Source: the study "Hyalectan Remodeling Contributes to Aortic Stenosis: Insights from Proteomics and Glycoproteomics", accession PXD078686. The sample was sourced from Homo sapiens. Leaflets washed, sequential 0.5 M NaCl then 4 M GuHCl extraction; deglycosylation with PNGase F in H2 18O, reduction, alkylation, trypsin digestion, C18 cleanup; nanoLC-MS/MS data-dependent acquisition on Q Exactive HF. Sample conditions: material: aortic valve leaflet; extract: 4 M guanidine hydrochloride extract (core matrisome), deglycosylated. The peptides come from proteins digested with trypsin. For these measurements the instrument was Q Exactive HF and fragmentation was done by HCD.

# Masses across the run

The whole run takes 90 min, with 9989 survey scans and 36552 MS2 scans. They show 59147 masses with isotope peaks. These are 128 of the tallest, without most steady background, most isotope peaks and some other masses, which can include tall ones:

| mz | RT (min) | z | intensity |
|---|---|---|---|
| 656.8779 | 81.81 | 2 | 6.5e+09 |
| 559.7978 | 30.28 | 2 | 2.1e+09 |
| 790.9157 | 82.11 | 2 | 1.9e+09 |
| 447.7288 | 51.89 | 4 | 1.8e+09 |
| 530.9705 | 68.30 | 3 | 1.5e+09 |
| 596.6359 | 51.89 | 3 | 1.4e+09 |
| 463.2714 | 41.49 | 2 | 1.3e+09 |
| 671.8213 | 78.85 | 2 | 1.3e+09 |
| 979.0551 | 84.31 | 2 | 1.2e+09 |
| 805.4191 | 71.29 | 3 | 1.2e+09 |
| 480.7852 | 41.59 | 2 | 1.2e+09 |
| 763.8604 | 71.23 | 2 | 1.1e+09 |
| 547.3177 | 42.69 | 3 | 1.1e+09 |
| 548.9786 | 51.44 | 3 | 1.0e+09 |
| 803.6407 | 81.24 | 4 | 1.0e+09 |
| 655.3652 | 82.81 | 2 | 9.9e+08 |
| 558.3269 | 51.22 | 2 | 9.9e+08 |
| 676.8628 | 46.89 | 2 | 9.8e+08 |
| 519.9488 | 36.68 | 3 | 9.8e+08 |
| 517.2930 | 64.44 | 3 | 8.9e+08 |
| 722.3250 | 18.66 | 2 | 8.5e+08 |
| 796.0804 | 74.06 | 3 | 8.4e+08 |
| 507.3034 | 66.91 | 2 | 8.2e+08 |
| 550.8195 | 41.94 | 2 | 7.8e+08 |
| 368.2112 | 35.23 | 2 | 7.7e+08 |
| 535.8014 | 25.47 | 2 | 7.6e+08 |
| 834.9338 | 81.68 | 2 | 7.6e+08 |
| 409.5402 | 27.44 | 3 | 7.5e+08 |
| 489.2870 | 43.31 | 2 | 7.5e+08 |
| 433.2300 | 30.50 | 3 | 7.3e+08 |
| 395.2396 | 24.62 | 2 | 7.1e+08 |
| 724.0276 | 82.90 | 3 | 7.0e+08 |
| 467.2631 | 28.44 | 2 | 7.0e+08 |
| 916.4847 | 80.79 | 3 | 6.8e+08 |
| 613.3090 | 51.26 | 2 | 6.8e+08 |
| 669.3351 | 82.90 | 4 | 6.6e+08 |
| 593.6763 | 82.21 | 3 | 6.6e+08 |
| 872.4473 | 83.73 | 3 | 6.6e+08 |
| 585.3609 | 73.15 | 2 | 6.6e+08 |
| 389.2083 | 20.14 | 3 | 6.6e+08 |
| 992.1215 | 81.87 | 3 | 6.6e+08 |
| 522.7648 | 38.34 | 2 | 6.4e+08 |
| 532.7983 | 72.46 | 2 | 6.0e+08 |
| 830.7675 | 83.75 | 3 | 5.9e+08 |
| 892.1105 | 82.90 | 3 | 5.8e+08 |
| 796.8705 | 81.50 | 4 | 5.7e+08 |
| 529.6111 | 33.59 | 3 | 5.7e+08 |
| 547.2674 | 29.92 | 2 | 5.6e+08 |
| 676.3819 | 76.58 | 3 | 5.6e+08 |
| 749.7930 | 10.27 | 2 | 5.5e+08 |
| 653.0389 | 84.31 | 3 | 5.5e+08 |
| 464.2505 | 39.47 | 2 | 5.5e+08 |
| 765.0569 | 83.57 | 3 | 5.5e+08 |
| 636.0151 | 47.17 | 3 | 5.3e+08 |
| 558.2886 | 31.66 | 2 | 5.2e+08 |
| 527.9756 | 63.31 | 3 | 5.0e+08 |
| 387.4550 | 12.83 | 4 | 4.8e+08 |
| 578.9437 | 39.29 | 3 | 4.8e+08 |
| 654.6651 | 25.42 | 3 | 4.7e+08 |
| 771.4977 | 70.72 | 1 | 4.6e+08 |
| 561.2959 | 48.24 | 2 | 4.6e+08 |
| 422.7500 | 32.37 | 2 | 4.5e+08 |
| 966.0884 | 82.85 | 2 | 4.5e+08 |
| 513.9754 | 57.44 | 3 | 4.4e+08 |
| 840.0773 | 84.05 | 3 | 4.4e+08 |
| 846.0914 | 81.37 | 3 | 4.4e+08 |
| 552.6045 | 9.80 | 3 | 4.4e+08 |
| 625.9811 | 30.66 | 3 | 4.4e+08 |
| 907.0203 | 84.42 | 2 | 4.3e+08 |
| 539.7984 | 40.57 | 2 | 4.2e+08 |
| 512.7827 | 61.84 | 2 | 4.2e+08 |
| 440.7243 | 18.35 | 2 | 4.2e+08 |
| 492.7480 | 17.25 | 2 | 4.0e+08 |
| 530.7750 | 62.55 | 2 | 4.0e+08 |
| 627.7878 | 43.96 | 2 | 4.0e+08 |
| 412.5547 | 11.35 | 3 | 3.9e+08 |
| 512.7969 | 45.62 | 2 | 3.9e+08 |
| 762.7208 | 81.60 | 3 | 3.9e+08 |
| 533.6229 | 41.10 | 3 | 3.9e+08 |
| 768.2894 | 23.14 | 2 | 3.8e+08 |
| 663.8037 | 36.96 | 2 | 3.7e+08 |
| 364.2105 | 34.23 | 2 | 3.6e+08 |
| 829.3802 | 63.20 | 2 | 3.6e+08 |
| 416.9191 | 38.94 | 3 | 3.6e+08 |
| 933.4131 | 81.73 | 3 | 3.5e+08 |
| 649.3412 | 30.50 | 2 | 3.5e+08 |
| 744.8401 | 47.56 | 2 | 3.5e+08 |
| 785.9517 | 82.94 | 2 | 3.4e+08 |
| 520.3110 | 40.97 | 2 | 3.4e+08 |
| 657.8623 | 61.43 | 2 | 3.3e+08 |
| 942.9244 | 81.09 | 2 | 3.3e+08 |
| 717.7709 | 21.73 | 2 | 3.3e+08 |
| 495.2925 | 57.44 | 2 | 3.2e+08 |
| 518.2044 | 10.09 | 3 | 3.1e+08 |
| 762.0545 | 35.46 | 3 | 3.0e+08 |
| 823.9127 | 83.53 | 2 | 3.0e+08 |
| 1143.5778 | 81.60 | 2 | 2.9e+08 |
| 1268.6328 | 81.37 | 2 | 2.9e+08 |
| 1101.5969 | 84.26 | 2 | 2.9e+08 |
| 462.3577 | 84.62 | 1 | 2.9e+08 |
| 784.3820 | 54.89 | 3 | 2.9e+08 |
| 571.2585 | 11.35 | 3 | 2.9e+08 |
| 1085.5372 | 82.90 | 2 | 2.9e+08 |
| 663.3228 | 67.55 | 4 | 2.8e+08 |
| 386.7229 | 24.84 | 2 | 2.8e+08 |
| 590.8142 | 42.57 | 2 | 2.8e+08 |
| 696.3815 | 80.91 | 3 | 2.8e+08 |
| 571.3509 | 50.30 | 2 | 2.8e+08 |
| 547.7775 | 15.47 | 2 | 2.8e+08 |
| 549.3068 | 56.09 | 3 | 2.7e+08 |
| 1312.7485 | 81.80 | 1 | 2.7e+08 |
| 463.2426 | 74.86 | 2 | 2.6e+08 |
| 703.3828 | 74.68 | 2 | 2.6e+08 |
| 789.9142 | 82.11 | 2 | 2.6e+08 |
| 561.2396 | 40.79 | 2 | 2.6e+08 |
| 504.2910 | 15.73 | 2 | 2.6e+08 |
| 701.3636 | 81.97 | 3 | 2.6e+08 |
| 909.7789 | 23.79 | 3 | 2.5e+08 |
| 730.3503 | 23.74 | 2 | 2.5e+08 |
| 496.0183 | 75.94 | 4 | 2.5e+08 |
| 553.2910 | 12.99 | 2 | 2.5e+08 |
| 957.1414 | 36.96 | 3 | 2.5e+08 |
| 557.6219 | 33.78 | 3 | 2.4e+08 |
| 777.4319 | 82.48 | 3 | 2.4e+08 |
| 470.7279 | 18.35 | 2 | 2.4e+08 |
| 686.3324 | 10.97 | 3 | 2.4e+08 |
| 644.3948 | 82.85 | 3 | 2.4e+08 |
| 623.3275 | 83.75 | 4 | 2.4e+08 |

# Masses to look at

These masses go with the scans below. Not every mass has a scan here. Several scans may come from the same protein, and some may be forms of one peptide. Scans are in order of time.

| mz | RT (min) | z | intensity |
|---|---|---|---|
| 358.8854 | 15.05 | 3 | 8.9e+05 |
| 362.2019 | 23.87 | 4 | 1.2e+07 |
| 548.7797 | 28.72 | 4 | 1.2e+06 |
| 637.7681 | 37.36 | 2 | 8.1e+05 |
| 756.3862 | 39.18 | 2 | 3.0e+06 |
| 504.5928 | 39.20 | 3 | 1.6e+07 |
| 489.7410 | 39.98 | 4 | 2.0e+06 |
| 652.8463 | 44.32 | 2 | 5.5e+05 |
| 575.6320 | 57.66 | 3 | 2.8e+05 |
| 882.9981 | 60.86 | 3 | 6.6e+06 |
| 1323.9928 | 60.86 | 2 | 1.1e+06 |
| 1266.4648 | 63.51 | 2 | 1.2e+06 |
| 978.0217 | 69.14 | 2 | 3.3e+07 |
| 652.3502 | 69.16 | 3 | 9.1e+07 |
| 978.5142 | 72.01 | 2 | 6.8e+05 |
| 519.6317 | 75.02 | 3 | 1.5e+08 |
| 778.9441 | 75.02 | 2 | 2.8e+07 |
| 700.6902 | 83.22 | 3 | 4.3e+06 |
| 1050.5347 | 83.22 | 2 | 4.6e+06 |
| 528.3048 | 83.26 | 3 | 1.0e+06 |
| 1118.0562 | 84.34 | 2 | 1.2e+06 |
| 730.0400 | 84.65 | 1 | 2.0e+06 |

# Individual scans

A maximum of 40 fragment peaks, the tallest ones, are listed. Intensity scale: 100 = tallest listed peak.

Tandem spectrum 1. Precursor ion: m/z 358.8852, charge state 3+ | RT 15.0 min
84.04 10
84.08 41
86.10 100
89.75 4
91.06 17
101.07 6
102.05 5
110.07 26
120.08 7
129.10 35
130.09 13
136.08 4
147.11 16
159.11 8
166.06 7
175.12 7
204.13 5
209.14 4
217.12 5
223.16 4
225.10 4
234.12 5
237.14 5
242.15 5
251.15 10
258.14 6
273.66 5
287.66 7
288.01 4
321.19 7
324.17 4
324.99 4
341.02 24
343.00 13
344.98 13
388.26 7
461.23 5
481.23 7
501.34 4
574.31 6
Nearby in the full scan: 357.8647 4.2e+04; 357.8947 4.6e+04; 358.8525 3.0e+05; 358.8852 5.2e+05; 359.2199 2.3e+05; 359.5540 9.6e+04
Putative peptide: LHVSHILQK (almost certain)
Protein: Glia-derived nexin (SERPINE2, P07093)
Assigned peaks:
ion	m/z
imm(L/I)	86.10
imm(K-17)	84.08
y(1)-18	129.10
imm(H)	110.07
y(1)	147.11
y(1)-17	130.09
b(2)	251.15
imm(Q-17)	84.04
y(8)^3	321.19
y(3)	388.26
b(5)^2	287.66
b(5)	574.31
imm(Q)	101.07
y(2)-17	258.14
internal HV	237.14
internal HVSH	461.23
internal LQ	242.15
internal HVS	324.17
internal HV-28	209.14
a(2)	223.16
internal SH	225.10
y(4)	501.34

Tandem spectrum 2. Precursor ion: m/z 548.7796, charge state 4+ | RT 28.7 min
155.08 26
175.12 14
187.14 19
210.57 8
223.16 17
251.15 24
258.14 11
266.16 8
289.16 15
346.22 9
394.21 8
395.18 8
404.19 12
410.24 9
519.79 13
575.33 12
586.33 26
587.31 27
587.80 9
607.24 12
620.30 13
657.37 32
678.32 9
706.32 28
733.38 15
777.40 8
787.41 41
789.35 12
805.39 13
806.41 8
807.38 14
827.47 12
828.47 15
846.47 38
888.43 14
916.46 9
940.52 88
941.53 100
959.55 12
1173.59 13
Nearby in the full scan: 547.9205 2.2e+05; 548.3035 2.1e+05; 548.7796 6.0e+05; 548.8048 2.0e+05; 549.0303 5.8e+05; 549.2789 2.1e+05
Putative peptide: VPGHEEGVTISGLEPDHKYK (highly likely)
Protein: Tenascin-X (TNXB, P22105)
Assigned peaks:
ion	m/z
y(6)	787.41
b(7)	706.32
y(10)^2	587.31
b(9)-18	888.43
y(10)	1173.59
b(8)	805.39
y(4)	575.33
internal GVT	258.14
y(7)	916.46
a(7)	678.32
y(6)^2	394.21
Looks chimeric with: HLLIGVSSDR, charge 2, m/z 548.81; its peaks: y(1) 175.12, b(2) 251.15, y(6) 620.30, y(7) 733.38, y(8) 846.47, y(9) 959.55

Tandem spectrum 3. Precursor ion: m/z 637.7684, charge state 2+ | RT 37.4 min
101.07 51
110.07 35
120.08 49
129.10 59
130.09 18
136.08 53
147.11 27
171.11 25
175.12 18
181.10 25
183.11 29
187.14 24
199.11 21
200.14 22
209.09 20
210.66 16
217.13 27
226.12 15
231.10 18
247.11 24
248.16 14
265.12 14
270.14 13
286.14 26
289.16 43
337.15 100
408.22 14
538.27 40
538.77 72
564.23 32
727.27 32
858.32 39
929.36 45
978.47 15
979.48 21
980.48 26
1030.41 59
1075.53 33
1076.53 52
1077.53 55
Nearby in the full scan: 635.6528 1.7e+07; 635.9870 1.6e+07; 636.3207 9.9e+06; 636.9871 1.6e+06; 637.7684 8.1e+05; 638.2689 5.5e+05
Putative peptide: FPTAMYC(+57.02)DNR (almost certain)
Protein: Fibromodulin (FMOD, Q06828)
Assigned peaks:
ion	m/z
y(8)	1030.41
imm(Y)	136.08
imm(F)	120.08
y(7)	929.36
y(2)	289.16
y(6)	858.32
y(4)	564.23
a(2)	217.13
y(1)	175.12
internal PTA	270.14

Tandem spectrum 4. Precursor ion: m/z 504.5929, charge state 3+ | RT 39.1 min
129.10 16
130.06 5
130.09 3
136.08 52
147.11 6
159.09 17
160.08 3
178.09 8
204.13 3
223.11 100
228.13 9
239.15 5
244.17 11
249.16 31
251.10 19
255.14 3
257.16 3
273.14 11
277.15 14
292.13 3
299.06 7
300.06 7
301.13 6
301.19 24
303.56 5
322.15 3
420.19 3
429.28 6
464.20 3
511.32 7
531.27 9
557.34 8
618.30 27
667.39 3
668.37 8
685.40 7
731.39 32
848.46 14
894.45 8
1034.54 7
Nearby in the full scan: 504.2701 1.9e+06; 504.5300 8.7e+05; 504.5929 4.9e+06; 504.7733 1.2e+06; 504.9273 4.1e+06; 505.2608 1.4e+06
Putative peptide: SYLNWYQQKPGK (almost certain)
Protein: Immunoglobulin kappa variable 1-39 (IGKV1-39, P01597)
Assigned peaks:
ion	m/z
a(2)	223.11
imm(Y)	136.08
internal YL-28	249.16
y(3)	301.19
b(2)	251.10
imm(W)	159.09
y(1)-18	129.10
y(7)	848.46
internal YL	277.15
internal NW-28	273.14
internal LN	228.13
y(6)-17	668.37
y(5)	557.34
y(6)	685.40
y(8)	1034.54
internal NW	301.13
y(4)	429.28
y(1)	147.11
y(2)	204.13
y(1)-17	130.09
internal YQ	292.13
internal YQQ	420.19
internal QK	257.16

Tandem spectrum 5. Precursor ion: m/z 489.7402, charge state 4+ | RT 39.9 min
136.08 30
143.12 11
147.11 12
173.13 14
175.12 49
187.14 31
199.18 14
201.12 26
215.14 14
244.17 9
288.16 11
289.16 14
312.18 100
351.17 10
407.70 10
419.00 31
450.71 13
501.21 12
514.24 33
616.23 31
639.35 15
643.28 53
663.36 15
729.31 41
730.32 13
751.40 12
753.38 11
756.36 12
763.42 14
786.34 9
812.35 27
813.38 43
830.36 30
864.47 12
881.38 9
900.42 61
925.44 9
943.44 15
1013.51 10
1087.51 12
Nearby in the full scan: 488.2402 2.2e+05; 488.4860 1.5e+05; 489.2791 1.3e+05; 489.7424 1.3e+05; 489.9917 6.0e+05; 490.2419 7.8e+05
Putative peptide: IGGDRN(+0.98)DITLSGLESDHR (highly likely)
Protein: Tenascin-X (TNXB, P22105)
Assigned peaks:
ion	m/z
y(2)	312.18
y(8)	900.42
y(5)	643.28
y(1)	175.12
y(7)	813.38
b(7)	729.31
y(4)	514.24
internal IT-28	187.14
internal LS	201.12
b(9)	943.44
internal LS-28	173.13
internal IT	215.14
y(8)^2	450.71
y(6)	756.36
a(2)	143.12
y(9)	1013.51
b(9)-18	925.44

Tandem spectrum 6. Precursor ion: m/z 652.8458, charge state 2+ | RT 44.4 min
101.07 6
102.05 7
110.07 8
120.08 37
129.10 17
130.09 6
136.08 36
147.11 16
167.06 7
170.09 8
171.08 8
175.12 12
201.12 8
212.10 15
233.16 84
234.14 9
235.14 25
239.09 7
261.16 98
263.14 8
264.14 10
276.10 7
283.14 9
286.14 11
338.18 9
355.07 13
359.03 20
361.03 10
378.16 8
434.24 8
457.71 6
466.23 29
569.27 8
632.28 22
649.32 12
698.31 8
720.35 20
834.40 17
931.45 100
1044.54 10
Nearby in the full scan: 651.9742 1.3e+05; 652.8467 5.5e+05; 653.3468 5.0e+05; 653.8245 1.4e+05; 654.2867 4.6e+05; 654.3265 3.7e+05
Putative peptide: FLIPNASQAESK (almost certain)
Protein: 14-3-3 protein zeta/delta (YWHAZ, P63104)
Assigned peaks:
ion	m/z
y(9)	931.45
b(2)	261.16
a(2)	233.16
imm(F)	120.08
y(9)^2	466.23
y(6)-17	632.28
y(7)	720.35
y(8)	834.40
y(1)-18	129.10
y(1)	147.11
internal PN	212.10
y(6)	649.32
y(10)	1044.54
internal PNA	283.14
y(2)	234.14
internal PNASQA	569.27
imm(E)	102.05
y(9)-17^2	457.71
y(1)-17	130.09
imm(Q)	101.07

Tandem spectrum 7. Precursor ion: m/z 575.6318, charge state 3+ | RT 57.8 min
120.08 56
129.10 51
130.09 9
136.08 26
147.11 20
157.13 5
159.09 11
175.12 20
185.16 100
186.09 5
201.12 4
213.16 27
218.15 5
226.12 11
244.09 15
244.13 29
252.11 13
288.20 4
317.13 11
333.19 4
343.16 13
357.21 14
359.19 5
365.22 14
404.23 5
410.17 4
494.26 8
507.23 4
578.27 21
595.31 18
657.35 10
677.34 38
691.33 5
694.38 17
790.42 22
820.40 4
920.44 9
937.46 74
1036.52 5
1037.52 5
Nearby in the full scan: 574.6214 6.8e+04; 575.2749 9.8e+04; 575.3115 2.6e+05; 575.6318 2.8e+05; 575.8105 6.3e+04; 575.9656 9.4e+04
Putative peptide: HNPTGAVLFMGQIN(+0.98)KP (more likely than not)
Protein: Glia-derived nexin (SERPINE2, P07093), if the peptide is right
Assigned peaks:
ion	m/z
imm(F)	120.08
b(7)	677.34
b(8)	790.42
b(6)	578.27
internal IN(+0.98)K	357.21
b(2)	252.11
internal MGQ	317.13
y(6)	657.35
y(3)	359.19
b(5)	507.23

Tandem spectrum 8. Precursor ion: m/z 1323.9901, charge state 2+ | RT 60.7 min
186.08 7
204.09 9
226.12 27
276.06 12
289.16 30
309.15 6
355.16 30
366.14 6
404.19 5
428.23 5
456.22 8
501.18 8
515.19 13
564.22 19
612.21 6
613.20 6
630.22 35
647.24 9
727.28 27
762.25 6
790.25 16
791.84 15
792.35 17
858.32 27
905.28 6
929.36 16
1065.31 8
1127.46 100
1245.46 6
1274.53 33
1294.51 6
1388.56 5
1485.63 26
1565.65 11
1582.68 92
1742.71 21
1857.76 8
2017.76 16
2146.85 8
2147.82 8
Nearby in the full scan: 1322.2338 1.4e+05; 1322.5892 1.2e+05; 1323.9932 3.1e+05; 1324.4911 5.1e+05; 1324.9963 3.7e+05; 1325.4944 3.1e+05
Against scan 3, the neutral mass is about 1372.44 Da heavier. Shared peaks include that scan's y(2), y(4), y(6) and y(7).
Putative peptide: DC(+57.02)PQEC(+57.02)DC(+57.02)PPNFPTAMYC(+57.02)DNR (almost certain)
Protein: Fibromodulin (FMOD, Q06828)
Assigned peaks:
ion	m/z
y(9)	1127.46
y(13)	1582.68
b(5)	630.22
y(10)	1274.53
internal PQE	355.16
y(2)	289.16
y(5)	727.28
y(6)	858.32
internal PQ	226.12
y(12)	1485.63
y(14)	1742.71
y(4)	564.22
y(16)	2017.76
b(6)	790.25
y(7)	929.36
y(13)^2	791.84
internal C(+57.02)PQE	515.19
b(2)	276.06
y(13)-17	1565.65
internal PPNF	456.22
b(8)	1065.31
b(4)	501.18
internal PPN	309.15
a(6)	762.25
b(5)-17	613.20
b(7)	905.28
b(5)-18	612.21
y(3)	404.19
y(11)	1388.56

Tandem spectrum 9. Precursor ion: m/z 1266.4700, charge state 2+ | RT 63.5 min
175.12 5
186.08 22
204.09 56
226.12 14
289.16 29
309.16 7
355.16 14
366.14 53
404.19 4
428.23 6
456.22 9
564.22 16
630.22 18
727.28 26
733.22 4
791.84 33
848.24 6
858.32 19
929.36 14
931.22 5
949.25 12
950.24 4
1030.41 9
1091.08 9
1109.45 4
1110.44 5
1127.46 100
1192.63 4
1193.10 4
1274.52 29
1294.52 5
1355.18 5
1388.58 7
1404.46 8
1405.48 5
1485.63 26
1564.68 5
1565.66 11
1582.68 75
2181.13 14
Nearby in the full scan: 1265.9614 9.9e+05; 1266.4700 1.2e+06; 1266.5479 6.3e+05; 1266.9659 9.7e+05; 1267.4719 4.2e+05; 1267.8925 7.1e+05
Against scan 8, the neutral mass is about 115.04 Da lighter. Shared peaks include that scan's y(6), y(7), y(9), y(10), y(11), y(12), y(13) and y(13)^2.
Putative peptide: C(+57.02)PQEC(+57.02)DC(+57.02)PPNFPTAMYC(+57.02)DNR (highly likely)
Protein: Fibromodulin (FMOD, Q06828)
Assigned peaks:
ion	m/z
y(9)	1127.46
y(13)	1582.68
y(13)^2	791.84
y(2)	289.16
y(10)	1274.52
y(12)	1485.63
y(5)	727.28
y(6)	858.32
internal PQEC(+57.02)D	630.22
y(4)	564.22
internal PQE	355.16
y(7)	929.36
internal PQ	226.12
y(13)-17	1565.66
internal PPNF	456.22
y(8)	1030.41
y(11)	1388.58
internal PPN	309.16
y(9)-17	1110.44
y(1)	175.12
y(13)-18	1564.68
y(3)	404.19
y(9)-18	1109.45

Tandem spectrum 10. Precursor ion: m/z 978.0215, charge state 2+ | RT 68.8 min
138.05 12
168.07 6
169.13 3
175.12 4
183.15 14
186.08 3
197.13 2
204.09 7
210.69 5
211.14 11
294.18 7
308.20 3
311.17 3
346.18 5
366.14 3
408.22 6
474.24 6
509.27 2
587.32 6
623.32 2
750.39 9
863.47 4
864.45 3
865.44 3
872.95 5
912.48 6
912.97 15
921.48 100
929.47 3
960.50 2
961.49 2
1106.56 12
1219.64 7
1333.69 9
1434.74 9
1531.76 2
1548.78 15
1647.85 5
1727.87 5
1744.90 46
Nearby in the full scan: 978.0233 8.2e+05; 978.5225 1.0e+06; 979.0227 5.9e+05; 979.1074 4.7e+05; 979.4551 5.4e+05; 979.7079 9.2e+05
Putative peptide: IPPVNTNLENLYLQGNR (almost certain)
Protein: Fibromodulin (FMOD, Q06828)
Assigned peaks:
ion	m/z
y(16)^2	921.48
y(15)	1744.90
y(13)	1548.78
y(16)-17^2	912.97
a(2)	183.15
y(9)	1106.56
b(2)	211.14
y(11)	1333.69
y(6)	750.39
y(12)	1434.74
y(10)	1219.64
internal PPV	294.18
y(5)	587.32
y(16)-18^2	912.48
y(4)	474.24
internal PPVN	408.22
y(3)	346.18
y(14)	1647.85
y(15)^2	872.95
y(15)-17	1727.87
y(7)	863.47
y(1)	175.12
internal PV-28	169.13
y(15)-17^2	864.45
b(3)	308.20
internal PVN	311.17
internal PPVNT	509.27
y(13)-17	1531.76
b(9)-17	961.49
internal PV	197.13
internal PPVNTN	623.32

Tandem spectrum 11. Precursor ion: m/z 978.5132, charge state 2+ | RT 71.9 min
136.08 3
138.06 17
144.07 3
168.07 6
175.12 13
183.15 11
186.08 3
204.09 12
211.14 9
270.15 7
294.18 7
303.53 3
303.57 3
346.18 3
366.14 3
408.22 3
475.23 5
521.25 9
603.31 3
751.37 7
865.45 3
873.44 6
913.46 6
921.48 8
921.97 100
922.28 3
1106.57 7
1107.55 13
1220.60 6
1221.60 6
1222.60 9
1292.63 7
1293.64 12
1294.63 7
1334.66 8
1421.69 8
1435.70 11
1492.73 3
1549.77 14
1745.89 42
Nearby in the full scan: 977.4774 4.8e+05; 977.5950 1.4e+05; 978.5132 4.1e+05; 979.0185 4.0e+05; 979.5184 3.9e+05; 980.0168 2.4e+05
Relative to scan 10, this peptide measures about 0.98 Da heavier. Recurring here: that scan's b(2), y(1) and y(3). Shifted by that mass: scan 10's y(4) to 475.23, y(6) to 751.37, y(9) to 1107.55, y(10) to 1220.60, y(11) to 1334.66.
Putative peptide: IPPVNTNLENLYLQ(+0.98)GNR (about even) or IPPVNTNLENLYLQGN(+0.98)R (about even)
Same sequence; the site is what is uncertain.
Protein: Fibromodulin (FMOD, Q06828)
Assigned peaks for the leading candidate:
ion	m/z
y(16)^2	921.97
y(15)	1745.89
y(13)	1549.77
y(9)	1107.55
y(1)	175.12
a(2)	183.15
y(12)	1435.70
b(2)	211.14
y(10)+2i	1222.60
y(11)	1334.66
y(6)	751.37
internal PPV	294.18
y(10)+i	1221.60
y(15)^2	873.44
y(10)	1220.60
y(16)-17^2	913.46
y(4)	475.23
internal PPVN	408.22
imm(Y)	136.08
y(3)	346.18

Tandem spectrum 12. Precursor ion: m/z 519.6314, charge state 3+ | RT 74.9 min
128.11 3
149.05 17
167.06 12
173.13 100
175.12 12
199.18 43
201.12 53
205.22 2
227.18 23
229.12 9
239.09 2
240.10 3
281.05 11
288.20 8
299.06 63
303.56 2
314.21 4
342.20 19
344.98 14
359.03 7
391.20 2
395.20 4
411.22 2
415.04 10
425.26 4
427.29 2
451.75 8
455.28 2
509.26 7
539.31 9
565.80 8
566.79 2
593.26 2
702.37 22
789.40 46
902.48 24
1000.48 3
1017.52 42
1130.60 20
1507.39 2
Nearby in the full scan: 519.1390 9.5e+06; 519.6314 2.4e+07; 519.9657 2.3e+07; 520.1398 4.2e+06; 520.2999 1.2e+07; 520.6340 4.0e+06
Putative peptide: SLILLDLSYNHLR (almost certain)
Protein: Fibromodulin (FMOD, Q06828)
Assigned peaks:
ion	m/z
a(2)	173.13
b(2)	201.12
y(6)	789.40
internal LI-28	199.18
y(8)	1017.52
y(7)	902.48
internal LI	227.18
y(5)	702.37
y(9)	1130.60
internal LLD	342.20
y(1)	175.12
y(4)	539.31
internal LD	229.12
y(2)	288.20
y(9)^2	565.80
y(7)^2	451.75
y(8)^2	509.26
y(3)	425.26
y(6)^2	395.20
b(3)	314.21
y(8)-17	1000.48
internal ILLD	455.28
b(4)	427.29

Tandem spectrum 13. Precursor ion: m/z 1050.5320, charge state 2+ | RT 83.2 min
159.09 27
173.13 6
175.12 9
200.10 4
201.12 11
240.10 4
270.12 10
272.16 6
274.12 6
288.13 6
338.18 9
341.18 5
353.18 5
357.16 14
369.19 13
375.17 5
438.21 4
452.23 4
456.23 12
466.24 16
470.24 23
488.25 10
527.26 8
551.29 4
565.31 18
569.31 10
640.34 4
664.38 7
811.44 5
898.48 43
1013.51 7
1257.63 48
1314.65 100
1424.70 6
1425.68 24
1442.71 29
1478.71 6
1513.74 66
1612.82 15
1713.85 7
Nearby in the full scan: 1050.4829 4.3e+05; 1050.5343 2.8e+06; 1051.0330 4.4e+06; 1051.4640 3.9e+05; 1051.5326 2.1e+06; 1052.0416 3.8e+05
Putative peptide: LSWTVAQGPFDSFVVQYR (almost certain)
Protein: Tenascin-X (TNXB, P22105)
Assigned peaks:
ion	m/z
y(11)	1314.65
y(13)	1513.74
y(10)	1257.63
y(7)	898.48
y(12)	1442.71
imm(W)	159.09
y(12)-17	1425.68
b(4)-18	470.24
y(4)	565.31
y(3)	466.24
y(14)	1612.82
internal SWT-18	357.16
b(3)-18	369.19
b(2)	201.12
b(5)-18	569.31
b(4)	488.25
internal WT-18	270.12
y(2)	338.18
y(1)	175.12
y(5)	664.38
y(15)	1713.85
y(8)	1013.51
internal SW	274.12
a(2)	173.13
y(12)-18	1424.70
internal WT	288.13
internal TVA	272.16
y(6)	811.44
internal SWT	375.17
b(6)-18	640.34
internal AQ	200.10

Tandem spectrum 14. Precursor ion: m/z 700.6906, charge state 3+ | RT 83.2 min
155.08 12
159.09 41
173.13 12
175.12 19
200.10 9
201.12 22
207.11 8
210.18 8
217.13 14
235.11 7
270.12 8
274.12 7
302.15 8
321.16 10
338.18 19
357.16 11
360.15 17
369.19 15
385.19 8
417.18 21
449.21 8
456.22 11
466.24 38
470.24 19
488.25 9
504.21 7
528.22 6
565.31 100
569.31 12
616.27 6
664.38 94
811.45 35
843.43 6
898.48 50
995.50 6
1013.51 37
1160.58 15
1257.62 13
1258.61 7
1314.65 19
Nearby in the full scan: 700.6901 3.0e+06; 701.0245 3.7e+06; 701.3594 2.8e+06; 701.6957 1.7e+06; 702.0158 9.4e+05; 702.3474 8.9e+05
The same neutral mass as scan 13, in a different charge state and at about the same time. Recurring here: scan 13's y(3), y(4), y(5), y(6), y(7), y(8), y(10) and y(11).
Putative peptide: LSWTVAQGPFDSFVVQYR (almost certain)
Protein: Tenascin-X (TNXB, P22105)
Assigned peaks:
ion	m/z
y(4)	565.31
y(5)	664.38
y(7)	898.48
imm(W)	159.09
y(3)	466.24
y(8)	1013.51
y(6)	811.45
b(2)	201.12
internal GPFD	417.18
b(4)-18	470.24
y(2)	338.18
y(1)	175.12
y(11)	1314.65
internal PFD	360.15
y(9)	1160.58
b(3)-18	369.19
y(10)	1257.62
a(2)	173.13
internal GP	155.08
b(5)-18	569.31
y(2)-17	321.16
b(4)	488.25
internal AQ	200.10
y(3)-17	449.21
internal GPF	302.15
internal SF-28	207.11
internal SF	235.11
internal SW	274.12
b(8)	843.43
y(8)-18	995.50

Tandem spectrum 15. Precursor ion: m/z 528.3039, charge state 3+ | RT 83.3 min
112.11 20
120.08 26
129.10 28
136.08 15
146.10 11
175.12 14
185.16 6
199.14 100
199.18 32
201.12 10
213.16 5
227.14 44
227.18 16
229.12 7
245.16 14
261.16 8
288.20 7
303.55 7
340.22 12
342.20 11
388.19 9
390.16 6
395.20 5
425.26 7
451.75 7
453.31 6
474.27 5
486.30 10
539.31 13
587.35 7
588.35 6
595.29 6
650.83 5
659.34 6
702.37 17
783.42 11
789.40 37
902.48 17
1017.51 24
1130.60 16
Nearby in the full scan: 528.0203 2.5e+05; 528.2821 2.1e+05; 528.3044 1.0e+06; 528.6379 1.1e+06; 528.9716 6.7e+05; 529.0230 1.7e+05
Compared with scan 12, the neutral mass is about 26.02 Da heavier. The peaks in common include that scan's y(4), y(5), y(6), y(6)^2, y(7), y(7)^2, y(8) and y(9). Moved by the same mass: that scan's b(2) to 227.14, b(3) to 340.22, b(4) to 453.31.
Putative peptide: (+26.02)-SLILLDLSYNHLR (more likely than not)
Protein: Fibromodulin (FMOD, Q06828), if the peptide is right
Assigned peaks:
ion	m/z
a(2)	199.14
b(2)	227.14
y(6)	789.40
internal LI-28	199.18
y(8)	1017.51
y(5)	702.37
y(7)	902.48
internal LI	227.18
y(9)	1130.60
imm(Y)	136.08
y(1)	175.12
y(4)	539.31
b(3)	340.22
internal LLD	342.20
internal LS	201.12
y(7)^2	451.75
y(2)	288.20
y(3)	425.26
internal LD	229.12
b(4)	453.31
y(6)^2	395.20

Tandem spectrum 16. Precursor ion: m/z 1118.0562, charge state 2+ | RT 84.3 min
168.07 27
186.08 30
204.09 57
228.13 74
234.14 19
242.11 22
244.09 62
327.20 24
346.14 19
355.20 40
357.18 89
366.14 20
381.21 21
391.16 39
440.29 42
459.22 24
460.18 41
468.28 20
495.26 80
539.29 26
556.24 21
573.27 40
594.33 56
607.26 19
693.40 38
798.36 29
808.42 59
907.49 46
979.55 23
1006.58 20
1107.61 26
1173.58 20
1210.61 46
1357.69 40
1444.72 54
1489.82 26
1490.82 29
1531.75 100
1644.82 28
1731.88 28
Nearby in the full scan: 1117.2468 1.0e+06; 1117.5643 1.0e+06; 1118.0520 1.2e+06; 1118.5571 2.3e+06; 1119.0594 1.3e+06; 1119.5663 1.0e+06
Putative peptide: INEFSISSFCTVVDVVNFSK (almost certain)
Protein: Fibromodulin (FMOD, Q06828)
Assigned peaks:
ion	m/z
y(14)	1531.75
b(3)	357.18
y(4)	495.26
b(2)	228.13
internal NE	244.09
y(7)	808.42
y(5)	594.33
y(13)	1444.72
y(11)	1210.61
y(8)	907.49
b(5)-18	573.27
y(12)	1357.69
internal NEF	391.16
y(6)	693.40
y(15)	1644.82
y(10)	1107.61
y(3)	381.21
y(2)	234.14

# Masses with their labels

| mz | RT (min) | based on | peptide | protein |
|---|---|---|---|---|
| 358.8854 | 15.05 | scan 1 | LHVSHILQK | SERPINE2 |
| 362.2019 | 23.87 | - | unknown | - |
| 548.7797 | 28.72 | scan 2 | VPGHEEGVTISGLEPDHKYK | TNXB |
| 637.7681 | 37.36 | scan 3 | FPTAMYC(+57.02)DNR | FMOD |
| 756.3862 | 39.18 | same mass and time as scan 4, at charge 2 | SYLNWYQQKPGK | IGKV1-39 |
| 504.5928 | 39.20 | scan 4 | SYLNWYQQKPGK | IGKV1-39 |
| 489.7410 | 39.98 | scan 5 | IGGDRN(+0.98)DITLSGLESDHR | TNXB |
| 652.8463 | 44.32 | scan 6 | FLIPNASQAESK | YWHAZ |
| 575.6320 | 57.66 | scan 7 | HNPTGAVLFMGQIN(+0.98)KP (uncertain) | SERPINE2, if the peptide is right |
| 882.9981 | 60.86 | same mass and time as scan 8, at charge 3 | DC(+57.02)PQEC(+57.02)DC(+57.02)PPNFPTAMYC(+57.02)DNR | FMOD |
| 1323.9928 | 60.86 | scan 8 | DC(+57.02)PQEC(+57.02)DC(+57.02)PPNFPTAMYC(+57.02)DNR | FMOD |
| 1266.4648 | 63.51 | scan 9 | C(+57.02)PQEC(+57.02)DC(+57.02)PPNFPTAMYC(+57.02)DNR | FMOD |
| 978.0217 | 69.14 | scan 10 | IPPVNTNLENLYLQGNR | FMOD |
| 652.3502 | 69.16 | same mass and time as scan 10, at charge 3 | IPPVNTNLENLYLQGNR | FMOD |
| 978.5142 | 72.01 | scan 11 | IPPVNTNLENLYLQ(+0.98)GNR (site uncertain) | FMOD |
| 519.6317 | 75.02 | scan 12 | SLILLDLSYNHLR | FMOD |
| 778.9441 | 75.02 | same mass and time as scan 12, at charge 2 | SLILLDLSYNHLR | FMOD |
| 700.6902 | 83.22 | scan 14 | LSWTVAQGPFDSFVVQYR | TNXB |
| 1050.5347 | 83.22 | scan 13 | LSWTVAQGPFDSFVVQYR | TNXB |
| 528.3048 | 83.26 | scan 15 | (+26.02)-SLILLDLSYNHLR (uncertain) | FMOD, if the peptide is right |
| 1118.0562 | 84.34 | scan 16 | INEFSISSFCTVVDVVNFSK | FMOD |
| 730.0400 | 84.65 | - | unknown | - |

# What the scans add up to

- Scans 2, 5, 13 and 14: 3 peptides of Tenascin-X (TNXB, P22105). These scans cover residues 1927-1944, 2033-2052 and 3467-3484 of its 4244 residues.
- Scans 3, 8, 9, 10, 11, 12 and 16: 6 peptides of Fibromodulin (FMOD, Q06828). These scans cover residues 75-95, 224-236 and 308-344 of its 376 residues. Scan 15 may belong here too.